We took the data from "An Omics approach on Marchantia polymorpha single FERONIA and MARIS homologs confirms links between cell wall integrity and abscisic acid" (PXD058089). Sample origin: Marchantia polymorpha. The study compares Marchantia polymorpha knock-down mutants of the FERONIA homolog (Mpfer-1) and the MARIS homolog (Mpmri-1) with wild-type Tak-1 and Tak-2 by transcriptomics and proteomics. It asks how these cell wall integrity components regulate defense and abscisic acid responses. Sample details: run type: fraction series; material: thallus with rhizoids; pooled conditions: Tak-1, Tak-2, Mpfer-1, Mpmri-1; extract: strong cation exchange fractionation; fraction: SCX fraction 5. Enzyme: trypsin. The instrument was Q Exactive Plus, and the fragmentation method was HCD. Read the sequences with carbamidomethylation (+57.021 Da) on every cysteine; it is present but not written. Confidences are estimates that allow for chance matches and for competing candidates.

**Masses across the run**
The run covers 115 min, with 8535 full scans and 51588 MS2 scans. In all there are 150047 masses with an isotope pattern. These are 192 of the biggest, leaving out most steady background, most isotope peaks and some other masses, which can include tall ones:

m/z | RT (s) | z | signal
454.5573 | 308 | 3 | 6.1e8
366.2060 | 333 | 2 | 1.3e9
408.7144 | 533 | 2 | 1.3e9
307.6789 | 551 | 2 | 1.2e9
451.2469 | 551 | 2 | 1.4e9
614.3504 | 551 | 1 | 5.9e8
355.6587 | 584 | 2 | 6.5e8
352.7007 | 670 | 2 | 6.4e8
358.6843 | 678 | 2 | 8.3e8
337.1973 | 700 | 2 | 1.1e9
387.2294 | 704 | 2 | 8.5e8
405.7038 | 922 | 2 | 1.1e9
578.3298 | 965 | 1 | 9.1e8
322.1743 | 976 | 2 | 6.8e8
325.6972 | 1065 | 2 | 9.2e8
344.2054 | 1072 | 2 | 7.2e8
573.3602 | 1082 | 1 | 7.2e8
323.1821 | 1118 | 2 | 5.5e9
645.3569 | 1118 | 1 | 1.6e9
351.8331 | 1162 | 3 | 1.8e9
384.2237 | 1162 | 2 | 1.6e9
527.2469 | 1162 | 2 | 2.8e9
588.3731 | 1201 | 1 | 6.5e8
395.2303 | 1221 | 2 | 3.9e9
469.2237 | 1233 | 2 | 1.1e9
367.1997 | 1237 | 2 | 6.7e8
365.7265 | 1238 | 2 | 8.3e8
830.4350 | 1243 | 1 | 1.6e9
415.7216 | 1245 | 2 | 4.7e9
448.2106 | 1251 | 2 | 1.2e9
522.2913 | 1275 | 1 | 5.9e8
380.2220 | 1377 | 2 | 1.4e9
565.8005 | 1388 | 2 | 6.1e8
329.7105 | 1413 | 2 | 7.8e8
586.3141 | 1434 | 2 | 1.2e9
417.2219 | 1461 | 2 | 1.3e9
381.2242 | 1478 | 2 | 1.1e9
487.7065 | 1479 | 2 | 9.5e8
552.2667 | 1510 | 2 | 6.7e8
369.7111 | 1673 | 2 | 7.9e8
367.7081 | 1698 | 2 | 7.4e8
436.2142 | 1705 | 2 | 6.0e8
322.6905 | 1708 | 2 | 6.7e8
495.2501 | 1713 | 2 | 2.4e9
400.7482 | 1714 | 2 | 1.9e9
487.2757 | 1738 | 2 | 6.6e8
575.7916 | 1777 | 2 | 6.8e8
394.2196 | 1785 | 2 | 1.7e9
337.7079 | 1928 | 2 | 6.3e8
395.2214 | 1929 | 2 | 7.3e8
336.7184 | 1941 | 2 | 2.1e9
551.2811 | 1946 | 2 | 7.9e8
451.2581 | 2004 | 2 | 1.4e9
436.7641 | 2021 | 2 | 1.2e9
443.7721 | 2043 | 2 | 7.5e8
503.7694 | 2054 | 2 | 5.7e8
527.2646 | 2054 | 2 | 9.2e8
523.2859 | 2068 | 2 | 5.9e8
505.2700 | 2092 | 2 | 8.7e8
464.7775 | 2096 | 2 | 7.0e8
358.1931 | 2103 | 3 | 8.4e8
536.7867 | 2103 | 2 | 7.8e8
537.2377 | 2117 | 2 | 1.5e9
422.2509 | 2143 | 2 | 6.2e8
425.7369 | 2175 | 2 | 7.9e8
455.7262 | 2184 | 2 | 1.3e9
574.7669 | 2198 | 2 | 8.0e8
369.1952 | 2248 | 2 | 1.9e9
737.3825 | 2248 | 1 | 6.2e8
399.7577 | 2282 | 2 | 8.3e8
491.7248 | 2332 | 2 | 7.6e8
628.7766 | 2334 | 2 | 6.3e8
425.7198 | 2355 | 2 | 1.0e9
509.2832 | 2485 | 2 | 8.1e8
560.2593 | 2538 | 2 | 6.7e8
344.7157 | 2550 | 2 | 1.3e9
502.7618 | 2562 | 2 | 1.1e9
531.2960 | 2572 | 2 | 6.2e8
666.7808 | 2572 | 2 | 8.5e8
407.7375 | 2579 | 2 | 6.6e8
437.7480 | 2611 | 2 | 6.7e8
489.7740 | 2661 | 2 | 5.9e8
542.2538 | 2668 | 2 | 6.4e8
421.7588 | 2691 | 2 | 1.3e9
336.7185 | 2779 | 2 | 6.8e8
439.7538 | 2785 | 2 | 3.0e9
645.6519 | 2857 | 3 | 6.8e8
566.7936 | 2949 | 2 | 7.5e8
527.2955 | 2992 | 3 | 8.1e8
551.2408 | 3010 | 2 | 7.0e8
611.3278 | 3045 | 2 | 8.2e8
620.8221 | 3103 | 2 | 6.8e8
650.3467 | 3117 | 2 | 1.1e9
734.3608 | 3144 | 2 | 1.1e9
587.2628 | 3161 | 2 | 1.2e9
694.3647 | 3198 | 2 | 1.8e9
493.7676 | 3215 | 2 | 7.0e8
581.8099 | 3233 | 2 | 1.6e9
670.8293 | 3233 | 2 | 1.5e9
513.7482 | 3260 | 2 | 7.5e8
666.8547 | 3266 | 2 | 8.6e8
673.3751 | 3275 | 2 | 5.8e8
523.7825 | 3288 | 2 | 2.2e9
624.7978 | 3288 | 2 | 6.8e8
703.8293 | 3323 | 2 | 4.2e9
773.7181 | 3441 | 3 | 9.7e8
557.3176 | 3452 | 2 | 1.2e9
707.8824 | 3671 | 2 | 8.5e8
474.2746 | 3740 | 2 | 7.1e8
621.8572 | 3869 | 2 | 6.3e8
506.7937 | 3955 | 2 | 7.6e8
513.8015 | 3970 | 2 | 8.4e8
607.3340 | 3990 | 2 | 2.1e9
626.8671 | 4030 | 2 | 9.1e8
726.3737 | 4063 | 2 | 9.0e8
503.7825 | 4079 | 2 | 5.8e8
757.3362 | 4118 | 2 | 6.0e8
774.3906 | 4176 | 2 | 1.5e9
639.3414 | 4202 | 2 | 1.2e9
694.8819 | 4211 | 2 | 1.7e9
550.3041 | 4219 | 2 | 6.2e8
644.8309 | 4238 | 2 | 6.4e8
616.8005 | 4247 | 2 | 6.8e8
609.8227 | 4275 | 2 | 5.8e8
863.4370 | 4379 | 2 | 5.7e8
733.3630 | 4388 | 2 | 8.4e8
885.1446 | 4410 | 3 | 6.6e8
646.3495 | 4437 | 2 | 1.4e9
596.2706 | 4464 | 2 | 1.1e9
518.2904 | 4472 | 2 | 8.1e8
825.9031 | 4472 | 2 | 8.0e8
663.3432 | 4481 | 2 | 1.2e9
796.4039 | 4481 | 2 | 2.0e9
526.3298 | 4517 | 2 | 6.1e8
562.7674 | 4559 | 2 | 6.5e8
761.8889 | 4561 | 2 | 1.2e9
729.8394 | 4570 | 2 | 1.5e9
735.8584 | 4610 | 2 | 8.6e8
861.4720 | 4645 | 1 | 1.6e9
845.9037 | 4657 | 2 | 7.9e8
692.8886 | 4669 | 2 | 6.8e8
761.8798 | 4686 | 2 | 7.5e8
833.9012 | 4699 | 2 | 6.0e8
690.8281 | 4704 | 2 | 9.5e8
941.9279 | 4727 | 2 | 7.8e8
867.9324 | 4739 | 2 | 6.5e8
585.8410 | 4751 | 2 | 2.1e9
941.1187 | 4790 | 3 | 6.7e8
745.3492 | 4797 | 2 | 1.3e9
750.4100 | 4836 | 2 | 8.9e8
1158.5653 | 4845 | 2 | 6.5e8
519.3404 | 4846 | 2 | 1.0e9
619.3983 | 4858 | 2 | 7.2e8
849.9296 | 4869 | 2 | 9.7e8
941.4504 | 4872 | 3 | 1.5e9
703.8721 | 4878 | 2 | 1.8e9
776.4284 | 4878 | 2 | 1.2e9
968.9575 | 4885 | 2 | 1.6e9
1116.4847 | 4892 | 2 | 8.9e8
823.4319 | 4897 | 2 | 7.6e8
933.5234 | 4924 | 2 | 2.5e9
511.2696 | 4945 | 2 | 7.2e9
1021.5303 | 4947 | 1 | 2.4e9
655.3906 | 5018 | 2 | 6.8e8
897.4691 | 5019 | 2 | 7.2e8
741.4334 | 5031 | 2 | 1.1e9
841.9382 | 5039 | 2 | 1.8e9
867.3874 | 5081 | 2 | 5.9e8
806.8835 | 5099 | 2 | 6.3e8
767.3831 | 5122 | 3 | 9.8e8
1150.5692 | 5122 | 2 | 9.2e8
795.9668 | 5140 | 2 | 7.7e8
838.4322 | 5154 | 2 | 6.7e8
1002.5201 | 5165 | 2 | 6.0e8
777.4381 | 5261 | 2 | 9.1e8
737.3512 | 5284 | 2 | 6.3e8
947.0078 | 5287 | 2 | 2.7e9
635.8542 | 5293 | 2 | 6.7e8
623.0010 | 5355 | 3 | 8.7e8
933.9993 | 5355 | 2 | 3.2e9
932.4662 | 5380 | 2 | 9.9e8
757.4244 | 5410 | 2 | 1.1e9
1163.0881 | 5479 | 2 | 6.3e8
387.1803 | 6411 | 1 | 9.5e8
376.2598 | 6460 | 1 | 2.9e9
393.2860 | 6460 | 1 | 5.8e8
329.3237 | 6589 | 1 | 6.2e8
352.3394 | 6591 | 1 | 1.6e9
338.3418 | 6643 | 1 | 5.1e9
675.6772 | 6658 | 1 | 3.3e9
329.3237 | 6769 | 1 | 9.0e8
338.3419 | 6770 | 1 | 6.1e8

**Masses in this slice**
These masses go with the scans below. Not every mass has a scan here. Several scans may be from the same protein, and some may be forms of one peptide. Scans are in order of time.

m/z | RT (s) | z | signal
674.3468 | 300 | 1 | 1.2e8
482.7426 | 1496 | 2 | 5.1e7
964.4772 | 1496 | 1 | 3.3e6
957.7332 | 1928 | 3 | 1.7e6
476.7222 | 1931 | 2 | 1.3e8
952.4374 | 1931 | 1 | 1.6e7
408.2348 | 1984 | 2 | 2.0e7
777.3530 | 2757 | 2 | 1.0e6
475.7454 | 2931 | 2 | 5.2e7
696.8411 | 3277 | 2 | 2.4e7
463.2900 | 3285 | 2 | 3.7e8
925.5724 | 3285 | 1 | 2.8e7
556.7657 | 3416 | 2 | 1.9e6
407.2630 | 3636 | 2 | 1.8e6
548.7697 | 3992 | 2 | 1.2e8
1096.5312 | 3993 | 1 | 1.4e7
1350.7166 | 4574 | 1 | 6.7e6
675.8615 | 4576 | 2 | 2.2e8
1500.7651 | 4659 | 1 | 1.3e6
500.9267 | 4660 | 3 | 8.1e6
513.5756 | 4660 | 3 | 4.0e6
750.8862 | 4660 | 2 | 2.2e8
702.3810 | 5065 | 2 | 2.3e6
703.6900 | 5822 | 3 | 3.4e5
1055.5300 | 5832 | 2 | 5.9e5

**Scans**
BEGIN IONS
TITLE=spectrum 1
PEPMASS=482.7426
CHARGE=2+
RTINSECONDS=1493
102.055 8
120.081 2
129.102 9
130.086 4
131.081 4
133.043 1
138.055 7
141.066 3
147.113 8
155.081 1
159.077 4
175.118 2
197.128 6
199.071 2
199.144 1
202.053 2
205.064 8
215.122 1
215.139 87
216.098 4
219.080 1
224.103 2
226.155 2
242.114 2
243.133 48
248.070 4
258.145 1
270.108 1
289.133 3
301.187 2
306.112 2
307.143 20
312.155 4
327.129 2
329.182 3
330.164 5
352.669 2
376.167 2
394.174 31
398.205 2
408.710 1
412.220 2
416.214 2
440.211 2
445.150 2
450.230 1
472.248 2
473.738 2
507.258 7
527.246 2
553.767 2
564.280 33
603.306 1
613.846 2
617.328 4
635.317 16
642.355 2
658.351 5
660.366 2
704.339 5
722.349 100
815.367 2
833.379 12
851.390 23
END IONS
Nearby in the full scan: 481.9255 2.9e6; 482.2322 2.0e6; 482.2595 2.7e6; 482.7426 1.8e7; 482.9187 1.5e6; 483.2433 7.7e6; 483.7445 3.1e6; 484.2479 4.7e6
Peptide: LESAGLSCK (confidence 0.99)
Ions assigned: imm E 102.055 | y1-H2O 129.102 | y1-NH3 130.086 | int(SA-CO) 131.081 | imm C(cam) 133.043 | int(SA-H2O) 141.066 | y1 147.113 | int(SA) 159.077 | a2 215.139 | int(SAG) 216.098 | b2 243.133 | int(SC) 248.070 | int(GLS) 258.145 | y2-H2O 289.133 | y2 307.143 | b3-H2O 312.155 | int(SAGL) 329.182 | b3 330.164 | y7-H2O++ 352.669 | y3-H2O 376.167 | y3 394.174 | b5-H2O 440.211 | p-H2O++ 473.738 | y4 507.258 | y5 564.280 | y6 635.317 | y7-H2O 704.339 | y7 722.349 | y8-H2O 833.379 | y8 851.390

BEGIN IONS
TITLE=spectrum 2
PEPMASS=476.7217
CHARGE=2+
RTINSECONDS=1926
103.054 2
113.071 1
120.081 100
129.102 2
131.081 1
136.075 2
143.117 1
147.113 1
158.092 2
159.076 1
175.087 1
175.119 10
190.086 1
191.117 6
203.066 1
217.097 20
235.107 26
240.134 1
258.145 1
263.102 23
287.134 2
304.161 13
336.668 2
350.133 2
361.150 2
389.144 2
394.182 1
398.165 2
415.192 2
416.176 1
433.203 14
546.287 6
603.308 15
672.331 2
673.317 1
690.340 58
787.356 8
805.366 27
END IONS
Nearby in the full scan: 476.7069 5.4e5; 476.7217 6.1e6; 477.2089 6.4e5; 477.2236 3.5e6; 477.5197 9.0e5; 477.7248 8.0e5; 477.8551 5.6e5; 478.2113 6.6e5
Peptide: FDSGIEER (confidence 0.99)
Ions assigned: imm F 120.081 | y1-NH3 158.092 | y1 175.119 | int(DS) 203.066 | a2 235.107 | int(SGI-H2O) 240.134 | int(SGI) 258.145 | b2 263.102 | y2-NH3 287.134 | y2 304.161 | y6-H2O++ 336.668 | b3 350.133 | b4-H2O 389.144 | y7-H2O++ 394.182 | y3-H2O 415.192 | y3-NH3 416.176 | y3 433.203 | y4 546.287 | y5 603.308 | y6-H2O 672.331 | y6-NH3 673.317 | y6 690.340 | y7-H2O 787.356 | y7 805.366

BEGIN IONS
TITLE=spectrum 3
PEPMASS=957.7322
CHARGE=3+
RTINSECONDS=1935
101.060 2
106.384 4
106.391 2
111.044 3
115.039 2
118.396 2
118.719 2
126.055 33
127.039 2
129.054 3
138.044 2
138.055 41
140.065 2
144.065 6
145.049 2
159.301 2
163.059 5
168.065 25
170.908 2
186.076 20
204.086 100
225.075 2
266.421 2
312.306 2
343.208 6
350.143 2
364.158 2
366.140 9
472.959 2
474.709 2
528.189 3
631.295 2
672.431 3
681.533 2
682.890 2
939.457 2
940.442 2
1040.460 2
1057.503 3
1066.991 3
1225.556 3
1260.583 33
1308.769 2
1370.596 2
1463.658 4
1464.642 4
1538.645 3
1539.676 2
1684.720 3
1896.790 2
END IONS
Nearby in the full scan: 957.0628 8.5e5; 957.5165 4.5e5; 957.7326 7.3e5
Peptide: not identified

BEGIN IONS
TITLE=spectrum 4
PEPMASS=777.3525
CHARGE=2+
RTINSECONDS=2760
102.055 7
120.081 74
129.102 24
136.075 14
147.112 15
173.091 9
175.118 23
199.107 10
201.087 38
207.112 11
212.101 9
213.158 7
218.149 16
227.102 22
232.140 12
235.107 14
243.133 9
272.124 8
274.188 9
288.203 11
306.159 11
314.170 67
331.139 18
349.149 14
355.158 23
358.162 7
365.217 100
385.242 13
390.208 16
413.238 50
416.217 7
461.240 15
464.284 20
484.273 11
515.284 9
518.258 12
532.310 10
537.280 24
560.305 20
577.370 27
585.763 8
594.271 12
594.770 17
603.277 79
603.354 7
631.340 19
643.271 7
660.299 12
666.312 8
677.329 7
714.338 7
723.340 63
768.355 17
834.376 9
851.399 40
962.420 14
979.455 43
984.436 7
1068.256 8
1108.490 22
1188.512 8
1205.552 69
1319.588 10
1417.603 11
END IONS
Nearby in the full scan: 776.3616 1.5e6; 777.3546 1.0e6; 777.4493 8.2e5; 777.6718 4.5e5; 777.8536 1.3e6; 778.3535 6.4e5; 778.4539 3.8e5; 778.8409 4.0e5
Peptide: FSNPEQQGEFTNR (confidence 0.99)
Ions assigned: imm E 102.055 | imm F 120.081 | y1 175.118 | int(PE-CO) 199.107 | a2 207.112 | int(NP) 212.101 | int(PE) 227.102 | b2 235.107 | b3-H2O 331.139 | b3 349.149 | int(PEQ) 355.158 | y3 390.208 | y4 537.280 | y10-H2O++ 594.271 | y10-NH3++ 594.770 | y10++ 603.277 | y11++ 660.299 | y5 666.312 | y6 723.340 | y7-NH3 834.376 | y7 851.399 | y8-NH3 962.420 | y8 979.455 | y9 1108.490 | y10-NH3 1188.512 | y10 1205.552 | y11 1319.588

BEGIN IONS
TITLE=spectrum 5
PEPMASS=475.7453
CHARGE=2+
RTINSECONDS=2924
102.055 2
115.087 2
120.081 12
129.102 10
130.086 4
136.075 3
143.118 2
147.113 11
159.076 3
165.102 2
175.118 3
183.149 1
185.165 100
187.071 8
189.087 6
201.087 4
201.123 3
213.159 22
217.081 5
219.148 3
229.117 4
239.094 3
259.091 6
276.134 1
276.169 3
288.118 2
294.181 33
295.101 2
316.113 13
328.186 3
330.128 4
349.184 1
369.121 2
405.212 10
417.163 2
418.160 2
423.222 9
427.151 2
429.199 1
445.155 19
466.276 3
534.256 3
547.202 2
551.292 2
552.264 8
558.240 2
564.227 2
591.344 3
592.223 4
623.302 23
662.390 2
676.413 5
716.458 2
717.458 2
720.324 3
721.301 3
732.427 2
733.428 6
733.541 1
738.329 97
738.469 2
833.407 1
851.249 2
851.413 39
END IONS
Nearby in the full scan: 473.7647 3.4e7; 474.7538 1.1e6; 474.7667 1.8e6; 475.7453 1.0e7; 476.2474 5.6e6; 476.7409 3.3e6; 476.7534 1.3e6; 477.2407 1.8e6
Peptide: VLDAEEFK (confidence 0.99)
Ions assigned: imm E 102.055 | imm F 120.081 | y1-H2O 129.102 | y1-NH3 130.086 | y1 147.113 | int(DA-CO) 159.076 | a2 185.165 | int(DA) 187.071 | int(AE) 201.087 | int(LD-CO) 201.123 | b2 213.159 | int(LD) 229.117 | int(EE) 259.091 | y2-H2O 276.169 | y2 294.181 | int(DAE) 316.113 | b3 328.186 | int(AEE) 330.128 | y3-H2O 405.212 | y3 423.222 | int(LDAE) 429.199 | int(DAEE) 445.155 | y4-H2O 534.256 | y4 552.264 | y5 623.302 | y6-H2O 720.324 | y6-NH3 721.301 | y6 738.329 | y7-H2O 833.407 | y7 851.413

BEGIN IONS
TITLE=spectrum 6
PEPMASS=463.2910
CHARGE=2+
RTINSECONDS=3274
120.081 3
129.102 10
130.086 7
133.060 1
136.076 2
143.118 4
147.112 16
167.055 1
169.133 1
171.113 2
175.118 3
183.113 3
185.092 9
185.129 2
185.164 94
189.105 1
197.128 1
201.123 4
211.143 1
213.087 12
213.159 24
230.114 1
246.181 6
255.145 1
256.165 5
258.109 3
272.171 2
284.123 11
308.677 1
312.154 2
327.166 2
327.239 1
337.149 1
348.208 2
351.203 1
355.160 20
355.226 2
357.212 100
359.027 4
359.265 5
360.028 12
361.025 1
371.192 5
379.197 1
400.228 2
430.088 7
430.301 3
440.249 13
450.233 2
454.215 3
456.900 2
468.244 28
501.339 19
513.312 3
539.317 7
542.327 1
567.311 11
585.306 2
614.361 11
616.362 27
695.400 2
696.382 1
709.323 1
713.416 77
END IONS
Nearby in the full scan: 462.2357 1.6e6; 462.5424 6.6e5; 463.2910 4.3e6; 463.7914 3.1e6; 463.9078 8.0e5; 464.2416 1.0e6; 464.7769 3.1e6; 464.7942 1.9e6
Peptide: LVPDAALVK (confidence 0.99)
Ions assigned: y1-H2O 129.102 | y1-NH3 130.086 | y1 147.112 | int(VP-CO) 169.133 | int(PD-CO) 185.092 | int(AL) 185.129 | a2 185.164 | int(VP) 197.128 | int(PD) 213.087 | b2 213.159 | y2 246.181 | int(AAL) 256.165 | int(DAA) 258.109 | int(PDA) 284.123 | int(VPD) 312.154 | y7-H2O++ 348.208 | int(PDAA) 355.160 | y7++ 357.212 | y3 359.265 | int(DAAL) 371.192 | y4 430.301 | int(PDAAL) 468.244 | y5 501.339 | a6 539.317 | b6 567.311 | y6 616.362 | y7-H2O 695.400 | y7 713.416

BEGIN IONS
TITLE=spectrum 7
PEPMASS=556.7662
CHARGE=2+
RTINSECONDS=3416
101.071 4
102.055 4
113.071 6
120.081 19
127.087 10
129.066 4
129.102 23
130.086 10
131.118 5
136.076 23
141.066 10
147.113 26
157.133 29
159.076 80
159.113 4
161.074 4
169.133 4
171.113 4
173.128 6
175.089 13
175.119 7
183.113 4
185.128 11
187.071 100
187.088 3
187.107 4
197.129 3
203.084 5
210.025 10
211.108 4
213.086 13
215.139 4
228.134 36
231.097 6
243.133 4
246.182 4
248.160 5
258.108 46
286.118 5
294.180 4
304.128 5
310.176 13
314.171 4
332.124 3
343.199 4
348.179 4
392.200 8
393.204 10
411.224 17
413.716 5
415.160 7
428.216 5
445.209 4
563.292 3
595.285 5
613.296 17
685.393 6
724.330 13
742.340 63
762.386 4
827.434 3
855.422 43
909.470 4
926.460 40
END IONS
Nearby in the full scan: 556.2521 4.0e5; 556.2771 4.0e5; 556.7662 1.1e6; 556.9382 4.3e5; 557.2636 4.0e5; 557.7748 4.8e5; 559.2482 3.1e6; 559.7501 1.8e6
Peptide: DAAIEW[Oxidation]TYK (confidence 0.90)
Ions assigned: imm E 102.055 | y1-H2O 129.102 | y1-NH3 130.086 | imm Y 136.076 | y1 147.113 | int(AI-CO) 157.133 | a2 159.076 | int(AI) 185.128 | b2 187.071 | int(IE-CO) 215.139 | int(IE) 243.133 | b3 258.108 | int(W[Oxidation]T-H2O) 286.118 | int(W[Oxidation]T) 304.128 | y2 310.176 | int(AIE) 314.171 | int(EW[Oxidation]) 332.124 | y3 411.224 | y6++ 428.216 | int(IEW[Oxidation]) 445.209 | y4-H2O 595.285 | y4 613.296 | y5-H2O 724.330 | y5 742.340 | y6 855.422 | y7 926.460

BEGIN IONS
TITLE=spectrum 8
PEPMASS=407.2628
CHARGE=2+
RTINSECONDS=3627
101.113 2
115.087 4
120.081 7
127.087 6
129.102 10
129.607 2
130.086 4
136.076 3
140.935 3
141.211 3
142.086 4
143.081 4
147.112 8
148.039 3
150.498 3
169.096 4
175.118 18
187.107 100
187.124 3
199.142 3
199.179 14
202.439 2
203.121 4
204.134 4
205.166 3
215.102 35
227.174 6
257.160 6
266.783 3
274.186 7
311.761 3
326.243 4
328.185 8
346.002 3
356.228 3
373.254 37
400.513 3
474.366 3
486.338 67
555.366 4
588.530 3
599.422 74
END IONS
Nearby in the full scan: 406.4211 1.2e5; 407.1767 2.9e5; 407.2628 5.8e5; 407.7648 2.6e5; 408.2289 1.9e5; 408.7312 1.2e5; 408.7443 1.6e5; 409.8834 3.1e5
Peptide: DVIIVVR (confidence 0.99)
Ions assigned: y1 175.118 | a2 187.107 | int(VV) 199.142 | int(II-CO) 199.179 | b2 215.102 | int(II) 227.174 | y2-NH3 257.160 | y2 274.186 | int(VII) 326.243 | b3 328.185 | y3-NH3 356.228 | y3 373.254 | y4 486.338 | y5 599.422

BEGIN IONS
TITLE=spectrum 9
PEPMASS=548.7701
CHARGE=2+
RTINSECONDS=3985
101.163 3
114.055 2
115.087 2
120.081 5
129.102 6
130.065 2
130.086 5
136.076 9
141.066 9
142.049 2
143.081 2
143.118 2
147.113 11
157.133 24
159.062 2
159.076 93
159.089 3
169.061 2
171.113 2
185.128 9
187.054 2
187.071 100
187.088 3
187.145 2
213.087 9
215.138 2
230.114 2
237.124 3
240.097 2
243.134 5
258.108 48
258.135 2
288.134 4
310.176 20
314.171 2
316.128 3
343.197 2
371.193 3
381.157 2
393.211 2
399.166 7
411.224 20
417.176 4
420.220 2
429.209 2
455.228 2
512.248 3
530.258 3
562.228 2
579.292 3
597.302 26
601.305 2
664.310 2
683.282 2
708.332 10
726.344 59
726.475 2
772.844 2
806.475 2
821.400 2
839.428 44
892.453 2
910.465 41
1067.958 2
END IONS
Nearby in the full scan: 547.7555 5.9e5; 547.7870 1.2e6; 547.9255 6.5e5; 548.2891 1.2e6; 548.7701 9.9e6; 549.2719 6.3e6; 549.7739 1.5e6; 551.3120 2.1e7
Relative to scan 7, this peptide measures about 15.99 Da lighter. The peaks in common include that scan's b2, b3, y1, y2 and y3. Shifted by that mass, divided by the ion's charge: scan 7's y4 to 597.302, y5 to 726.344, y6 to 839.428, y6++ to 420.220, y7 to 910.465.
Peptide: DAAIEWTYK (confidence 0.99)
Ions assigned: int(AA-CO) 115.087 | y1-H2O 129.102 | y1-NH3 130.086 | imm Y 136.076 | int(AA) 143.081 | y1 147.113 | int(AI-CO) 157.133 | a2 159.076 | imm W 159.089 | b2-H2O 169.061 | int(AI) 185.128 | b2 187.071 | int(IE-CO) 215.138 | a3 230.114 | b3-H2O 240.097 | int(IE) 243.134 | b3 258.108 | int(WT) 288.134 | y2 310.176 | int(AIE) 314.171 | int(EW) 316.128 | a4 343.197 | b4 371.193 | y3-H2O 393.211 | int(EWT-H2O) 399.166 | y3 411.224 | int(EWT) 417.176 | y6++ 420.220 | int(IEW) 429.209 | int(IEWT) 530.258 | y4-H2O 579.292 | y4 597.302 | y5-H2O 708.332 | y5 726.344 | y6 839.428 | y7-H2O 892.453 | y7 910.465

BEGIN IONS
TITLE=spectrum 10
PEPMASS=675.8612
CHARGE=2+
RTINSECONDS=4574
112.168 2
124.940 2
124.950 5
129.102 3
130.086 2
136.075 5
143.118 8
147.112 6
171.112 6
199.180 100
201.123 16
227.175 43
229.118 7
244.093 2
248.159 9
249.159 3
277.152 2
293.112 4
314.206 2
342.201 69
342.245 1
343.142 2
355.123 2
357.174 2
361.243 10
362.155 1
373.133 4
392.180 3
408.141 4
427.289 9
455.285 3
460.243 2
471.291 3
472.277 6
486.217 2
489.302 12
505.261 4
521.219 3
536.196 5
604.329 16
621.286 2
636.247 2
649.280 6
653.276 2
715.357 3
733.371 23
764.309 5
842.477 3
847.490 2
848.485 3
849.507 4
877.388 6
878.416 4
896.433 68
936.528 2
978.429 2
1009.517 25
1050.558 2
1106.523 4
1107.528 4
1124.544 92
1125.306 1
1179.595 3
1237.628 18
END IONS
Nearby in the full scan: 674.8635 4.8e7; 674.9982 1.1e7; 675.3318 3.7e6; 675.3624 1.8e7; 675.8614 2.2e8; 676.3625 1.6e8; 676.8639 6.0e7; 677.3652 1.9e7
Peptide: ILDIYEDQLTK (confidence 0.99)
Ions assigned: y1-H2O 129.102 | y1-NH3 130.086 | imm Y 136.075 | y1 147.112 | a2 199.180 | int(LD-CO) 201.123 | b2 227.175 | int(LD) 229.118 | int(DQ) 244.093 | y2 248.159 | int(IY-CO) 249.159 | int(IY) 277.152 | int(YE) 293.112 | a3 314.206 | b3 342.201 | int(EDQ-H2O) 355.123 | int(DQL) 357.174 | y3 361.243 | int(EDQ) 373.133 | int(DIY) 392.180 | int(YED) 408.141 | a4 427.289 | b4 455.285 | y4-H2O 471.291 | y4-NH3 472.277 | int(EDQL) 486.217 | y4 489.302 | y8++ 505.261 | int(DIYE) 521.219 | int(YEDQ) 536.196 | y5 604.329 | y6-H2O 715.357 | y6 733.371 | y7-H2O 878.416 | y7 896.433 | y8 1009.517 | y9-H2O 1106.523 | y9-H2O 13C 1107.528 | y9 1124.544 | y10 1237.628

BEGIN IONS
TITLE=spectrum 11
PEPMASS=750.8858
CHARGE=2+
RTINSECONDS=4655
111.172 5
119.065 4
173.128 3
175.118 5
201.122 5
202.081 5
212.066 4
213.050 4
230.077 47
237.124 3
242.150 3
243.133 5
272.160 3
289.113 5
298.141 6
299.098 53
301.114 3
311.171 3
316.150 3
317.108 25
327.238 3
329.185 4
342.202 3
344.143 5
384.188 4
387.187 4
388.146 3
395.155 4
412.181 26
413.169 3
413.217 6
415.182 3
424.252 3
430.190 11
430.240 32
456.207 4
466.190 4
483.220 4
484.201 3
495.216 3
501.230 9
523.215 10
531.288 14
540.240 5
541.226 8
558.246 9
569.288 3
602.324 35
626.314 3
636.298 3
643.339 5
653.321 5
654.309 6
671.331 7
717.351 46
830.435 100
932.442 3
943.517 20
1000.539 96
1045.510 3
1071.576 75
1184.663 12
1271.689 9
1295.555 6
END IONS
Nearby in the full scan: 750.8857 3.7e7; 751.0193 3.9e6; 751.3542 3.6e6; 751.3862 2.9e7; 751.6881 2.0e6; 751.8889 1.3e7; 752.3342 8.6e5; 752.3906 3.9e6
Peptide: NDSLAGIIDATPASR (confidence 0.99)
Ions assigned: int(SL-CO) 173.128 | y1 175.118 | int(SL) 201.122 | a2 202.081 | b2-H2O 212.066 | b2-NH3 213.050 | b2 230.077 | int(LAG) 242.150 | int(SLA) 272.160 | a3 289.113 | int(DSL-H2O) 298.141 | b3-H2O 299.098 | int(DSL) 316.150 | b3 317.108 | int(IID) 342.202 | int(DSLA) 387.187 | b4-H2O 412.181 | b4-NH3 413.169 | y4-NH3 413.217 | b4 430.190 | y4 430.240 | b5-H2O 483.220 | b5-NH3 484.201 | b5 501.230 | y5 531.288 | b6-H2O 540.240 | b6-NH3 541.226 | b6 558.246 | y6 602.324 | a7 643.339 | b7-H2O 653.321 | b7-NH3 654.309 | b7 671.331 | y7 717.351 | y8 830.435 | y9 943.517 | y10 1000.539 | y11 1071.576 | y12 1184.663 | y13 1271.689

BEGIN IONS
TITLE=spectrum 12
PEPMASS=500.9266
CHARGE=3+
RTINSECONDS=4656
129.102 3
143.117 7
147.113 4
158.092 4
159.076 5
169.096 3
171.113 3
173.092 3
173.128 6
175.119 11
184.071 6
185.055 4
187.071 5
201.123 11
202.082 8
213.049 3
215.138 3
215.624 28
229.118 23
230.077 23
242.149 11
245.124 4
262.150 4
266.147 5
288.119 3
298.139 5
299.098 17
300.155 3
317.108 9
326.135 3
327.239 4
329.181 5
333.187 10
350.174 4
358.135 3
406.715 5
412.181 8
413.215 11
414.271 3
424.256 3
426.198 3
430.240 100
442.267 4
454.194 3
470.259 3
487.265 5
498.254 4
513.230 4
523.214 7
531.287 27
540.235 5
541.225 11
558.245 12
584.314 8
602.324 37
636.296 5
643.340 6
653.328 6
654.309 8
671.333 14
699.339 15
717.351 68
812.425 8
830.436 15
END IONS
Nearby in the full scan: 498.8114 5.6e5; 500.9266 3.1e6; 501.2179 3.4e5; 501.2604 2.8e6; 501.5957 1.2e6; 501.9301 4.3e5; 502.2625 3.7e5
Same neutral mass as scan 11, at another charge and at about the same time. Shared peaks include scan 11's b6, b7, y1, y4, y5, y6, y7 and y8.
Peptide: NDSLAGIIDATPASR (confidence 0.99)
Ions assigned: int(GI-CO) 143.117 | y1-NH3 158.092 | int(AS) 159.076 | int(PA) 169.096 | int(GI) 171.113 | int(AT) 173.092 | int(SL-CO) 173.128 | y1 175.119 | int(DA) 187.071 | int(SL) 201.123 | a2 202.082 | b2-NH3 213.049 | y4++ 215.624 | int(ID) 229.118 | b2 230.077 | int(LAG) 242.149 | y2-NH3 245.124 | y2 262.150 | y5++ 266.147 | int(DAT) 288.119 | b3-H2O 299.098 | int(IDA) 300.155 | b3 317.108 | int(SLAG) 329.181 | y3 333.187 | y7-H2O++ 350.174 | y8-H2O++ 406.715 | b4-H2O 412.181 | y4-NH3 413.215 | y4 430.240 | y5 531.287 | b6-H2O 540.235 | b6-NH3 541.225 | b6 558.245 | y6-H2O 584.314 | y6 602.324 | a7 643.340 | b7-H2O 653.328 | b7-NH3 654.309 | b7 671.333 | y7-H2O 699.339 | y7 717.351 | y8-H2O 812.425 | y8 830.436

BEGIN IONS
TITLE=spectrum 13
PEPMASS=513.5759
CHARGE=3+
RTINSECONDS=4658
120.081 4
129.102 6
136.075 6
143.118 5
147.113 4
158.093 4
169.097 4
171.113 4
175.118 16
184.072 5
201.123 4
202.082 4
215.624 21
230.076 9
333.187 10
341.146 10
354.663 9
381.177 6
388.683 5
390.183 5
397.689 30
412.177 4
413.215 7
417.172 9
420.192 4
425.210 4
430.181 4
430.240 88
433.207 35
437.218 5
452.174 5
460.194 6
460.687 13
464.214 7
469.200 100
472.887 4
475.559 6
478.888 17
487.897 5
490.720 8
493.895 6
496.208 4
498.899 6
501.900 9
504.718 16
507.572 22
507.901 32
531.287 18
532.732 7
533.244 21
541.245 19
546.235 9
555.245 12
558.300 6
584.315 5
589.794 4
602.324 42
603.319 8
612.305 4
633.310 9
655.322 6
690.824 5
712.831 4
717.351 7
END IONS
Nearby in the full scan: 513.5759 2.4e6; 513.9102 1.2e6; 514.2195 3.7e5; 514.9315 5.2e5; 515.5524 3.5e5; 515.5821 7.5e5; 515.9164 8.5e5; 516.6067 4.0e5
Against scan 12, this peptide measures about 37.95 Da heavier. Shared peaks include scan 12's b2, y1, y3, y4, y4++, y5 and y6.
Peptide: NDSLAGIIDATPASR plus a calcium ion in place of two protons (+37.947 Da), site not determined (confidence 0.90)
Ions assigned: y1-NH3 158.093 | y1 175.118 | a2 202.082 | y4++ 215.624 | b2 230.076 | y3 333.187 | b4-H2O 412.177 | y4-NH3 413.215 | y4 430.240 | y13+++ 437.218 | y14+++ 475.559 | p-H2O+++ 507.572 | p-NH3+++ 507.901 | y5 531.287 | y6-H2O 584.315 | y6 602.324 | y13++ 655.322 | y14++ 712.831

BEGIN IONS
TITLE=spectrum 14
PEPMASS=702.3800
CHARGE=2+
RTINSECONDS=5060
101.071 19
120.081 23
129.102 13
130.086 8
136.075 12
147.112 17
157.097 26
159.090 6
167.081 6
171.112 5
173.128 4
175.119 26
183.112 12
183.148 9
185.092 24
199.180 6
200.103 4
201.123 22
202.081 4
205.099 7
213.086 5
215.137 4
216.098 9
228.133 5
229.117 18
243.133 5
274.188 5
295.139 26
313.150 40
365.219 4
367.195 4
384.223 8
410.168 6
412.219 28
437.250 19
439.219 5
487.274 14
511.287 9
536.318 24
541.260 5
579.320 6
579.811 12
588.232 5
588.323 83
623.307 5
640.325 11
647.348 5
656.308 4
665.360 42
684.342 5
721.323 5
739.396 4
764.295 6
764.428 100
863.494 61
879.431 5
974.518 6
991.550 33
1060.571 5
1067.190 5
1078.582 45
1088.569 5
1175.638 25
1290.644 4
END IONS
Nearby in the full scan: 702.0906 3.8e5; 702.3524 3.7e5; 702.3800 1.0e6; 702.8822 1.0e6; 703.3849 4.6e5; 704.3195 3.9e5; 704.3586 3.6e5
Peptide: LDPSQVVEVYVR (confidence 0.99)
Ions assigned: imm Q 101.071 | imm Y 136.075 | int(PS-CO) 157.097 | int(PS-H2O) 167.081 | y1 175.119 | int(PS) 185.092 | a2 201.123 | int(DP) 213.086 | int(SQ) 216.098 | int(QV) 228.133 | b2 229.117 | y2 274.188 | int(PSQ-H2O) 295.139 | int(PSQ) 313.150 | int(PSQV) 412.219 | y3 437.250 | y8-H2O++ 487.274 | int(PSQVV) 511.287 | y4 536.318 | b5 541.260 | y10-H2O++ 579.320 | y10-NH3++ 579.811 | y10++ 588.323 | b6-NH3 623.307 | b6 640.325 | y5-H2O 647.348 | y5 665.360 | b7 739.396 | y6 764.428 | y7 863.494 | y8-NH3 974.518 | y8 991.550 | y9-H2O 1060.571 | y9 1078.582 | y10 1175.638

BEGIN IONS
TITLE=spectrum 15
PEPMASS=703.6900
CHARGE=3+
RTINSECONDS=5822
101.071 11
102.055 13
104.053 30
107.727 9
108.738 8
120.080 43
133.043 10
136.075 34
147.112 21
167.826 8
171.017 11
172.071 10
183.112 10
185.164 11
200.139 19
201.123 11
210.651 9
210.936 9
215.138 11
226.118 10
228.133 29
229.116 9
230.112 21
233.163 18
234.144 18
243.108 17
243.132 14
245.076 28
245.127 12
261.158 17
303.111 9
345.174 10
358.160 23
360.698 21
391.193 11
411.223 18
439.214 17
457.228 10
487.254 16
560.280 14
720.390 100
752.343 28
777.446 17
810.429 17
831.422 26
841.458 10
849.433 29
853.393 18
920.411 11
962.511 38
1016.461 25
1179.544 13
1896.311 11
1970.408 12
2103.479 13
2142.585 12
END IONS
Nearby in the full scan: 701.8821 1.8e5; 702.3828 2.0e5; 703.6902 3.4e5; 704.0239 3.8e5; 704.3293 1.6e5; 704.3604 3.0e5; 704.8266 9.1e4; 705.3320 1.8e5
Peptide: EDLVFIQNGMLEPFLESK (confidence 0.90)
Ions assigned: imm Q 101.071 | a1 102.055 | imm M 104.053 | imm F 120.080 | y1 147.112 | int(NG) 172.071 | int(DL-CO) 201.123 | int(LE-CO) 215.138 | int(DL) 229.116 | int(FI-CO) 233.163 | y2 234.144 | int(QN) 243.108 | int(LE) 243.132 | b2 245.076 | int(PF) 245.127 | int(FI) 261.158 | int(NGM) 303.111 | y3-H2O 345.174 | b3 358.160 | y6++ 360.698 | b4-H2O 439.214 | b4 457.228 | int(LEPF) 487.254 | y6 720.390 | y7-H2O 831.422 | y7 849.433 | y8 962.511

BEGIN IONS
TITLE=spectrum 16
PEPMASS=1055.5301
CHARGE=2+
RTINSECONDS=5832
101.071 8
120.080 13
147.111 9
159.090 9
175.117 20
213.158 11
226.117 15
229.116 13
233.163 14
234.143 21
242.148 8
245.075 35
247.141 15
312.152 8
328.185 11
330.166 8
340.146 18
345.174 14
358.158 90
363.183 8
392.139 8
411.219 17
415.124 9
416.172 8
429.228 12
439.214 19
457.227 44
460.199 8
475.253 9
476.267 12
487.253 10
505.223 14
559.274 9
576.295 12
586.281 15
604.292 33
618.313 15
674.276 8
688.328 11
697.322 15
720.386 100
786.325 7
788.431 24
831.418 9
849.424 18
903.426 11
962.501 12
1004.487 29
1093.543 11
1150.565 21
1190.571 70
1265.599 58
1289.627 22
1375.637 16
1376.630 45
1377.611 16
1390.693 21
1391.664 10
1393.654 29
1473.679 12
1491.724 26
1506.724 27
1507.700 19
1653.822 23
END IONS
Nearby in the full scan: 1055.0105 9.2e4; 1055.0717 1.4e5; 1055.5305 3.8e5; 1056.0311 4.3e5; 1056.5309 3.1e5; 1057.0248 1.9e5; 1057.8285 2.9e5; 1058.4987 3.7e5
Relative to scan 15, the neutral mass is about 1.00 Da heavier. The peaks in common include scan 15's b2, b3, b4, y1, y2, y6, y7 and y8.
Peptide: EDLVFIQN[Deamidated]GMLEPFLESK (confidence 0.90)
Ions assigned: imm Q 101.071 | imm F 120.080 | y1 147.111 | int(LV) 213.158 | int(DL) 229.116 | y2 234.143 | int(IQ) 242.148 | b2 245.075 | int(VF) 247.141 | int(DLV) 328.185 | a3 330.166 | b3-H2O 340.146 | y3-H2O 345.174 | b3 358.158 | y3 363.183 | a4 429.228 | b4-H2O 439.214 | b4 457.227 | int(DLVF) 475.253 | y4 476.267 | int(LEPF) 487.253 | a5 576.295 | b5-H2O 586.281 | b5 604.292 | y12-H2O++ 688.328 | y12++ 697.322 | y6 720.386 | y7-H2O 831.418 | y7 849.424 | y8 962.501 | y9 1093.543 | y10 1150.565 | y11 1265.599 | y12-H2O 1375.637 | y12-NH3 1376.630 | y12 1393.654 | y13 1506.724 | y14 1653.822

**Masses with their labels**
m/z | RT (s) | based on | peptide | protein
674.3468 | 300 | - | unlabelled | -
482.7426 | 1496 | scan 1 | LESAGLSCK | Uncharacterized protein (A0AAF6BS44)
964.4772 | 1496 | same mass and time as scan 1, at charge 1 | LESAGLSCK | Uncharacterized protein (A0AAF6BS44)
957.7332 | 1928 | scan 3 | unlabelled | -
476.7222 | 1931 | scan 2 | FDSGIEER | Uncharacterized protein (A0AAF6BS44)
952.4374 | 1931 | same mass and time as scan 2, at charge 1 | FDSGIEER | Uncharacterized protein (A0AAF6BS44)
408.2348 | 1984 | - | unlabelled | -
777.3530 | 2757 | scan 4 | FSNPEQQGEFTNR | glutathione transferase (A0A176VTQ0)
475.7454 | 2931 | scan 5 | VLDAEEFK | Uncharacterized protein (A0AAF6BS44)
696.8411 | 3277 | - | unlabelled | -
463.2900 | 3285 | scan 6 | LVPDAALVK | glutathione transferase (A0A176VTQ0)
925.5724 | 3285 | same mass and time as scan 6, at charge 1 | LVPDAALVK | glutathione transferase (A0A176VTQ0)
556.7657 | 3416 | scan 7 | DAAIEW[Oxidation]TYK | glutathione transferase (A0A176VTQ0)
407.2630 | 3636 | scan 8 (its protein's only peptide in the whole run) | DVIIVVR | Ubiquinol oxidase (A0A176VYI1) (rests on one peptide)
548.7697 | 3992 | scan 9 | DAAIEWTYK | glutathione transferase (A0A176VTQ0)
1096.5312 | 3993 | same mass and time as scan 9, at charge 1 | DAAIEWTYK | glutathione transferase (A0A176VTQ0)
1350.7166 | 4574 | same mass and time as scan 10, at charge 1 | ILDIYEDQLTK | glutathione transferase (A0A176VTQ0)
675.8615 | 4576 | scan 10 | ILDIYEDQLTK | glutathione transferase (A0A176VTQ0)
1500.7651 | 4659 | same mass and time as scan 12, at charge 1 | NDSLAGIIDATPASR | Uncharacterized protein (A0AAF6BS44)
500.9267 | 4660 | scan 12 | NDSLAGIIDATPASR | Uncharacterized protein (A0AAF6BS44)
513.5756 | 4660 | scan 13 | NDSLAGIIDATPASR plus a calcium ion in place of two protons (+37.947 Da), site not determined | Uncharacterized protein (A0AAF6BS44)
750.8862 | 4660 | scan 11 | NDSLAGIIDATPASR | Uncharacterized protein (A0AAF6BS44)
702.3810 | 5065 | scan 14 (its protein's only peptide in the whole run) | LDPSQVVEVYVR | Ribosomal protein L11 C-terminal domain-containing protein (A0AAF6AWH4) (rests on one peptide)
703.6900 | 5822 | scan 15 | EDLVFIQNGMLEPFLESK | Uncharacterized protein (A0AAF6BS44)
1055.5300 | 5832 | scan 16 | EDLVFIQN[Deamidated]GMLEPFLESK | Uncharacterized protein (A0AAF6BS44)

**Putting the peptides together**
- Scans 1, 2, 5, 11, 12, 13, 15 and 16: 5 peptides of Uncharacterized protein (Mp_6g14820, A0AAF6BS44). These scans cover residues 147-161, 163-180, 228-244 and 299-306 of its 362 residues.
- Scans 4, 6, 7, 9 and 10: 4 peptides of glutathione transferase (AXG93_2752s2040, A0A176VTQ0). These scans cover residues 114-131, 140-150 and 176-188 of its 222 residues.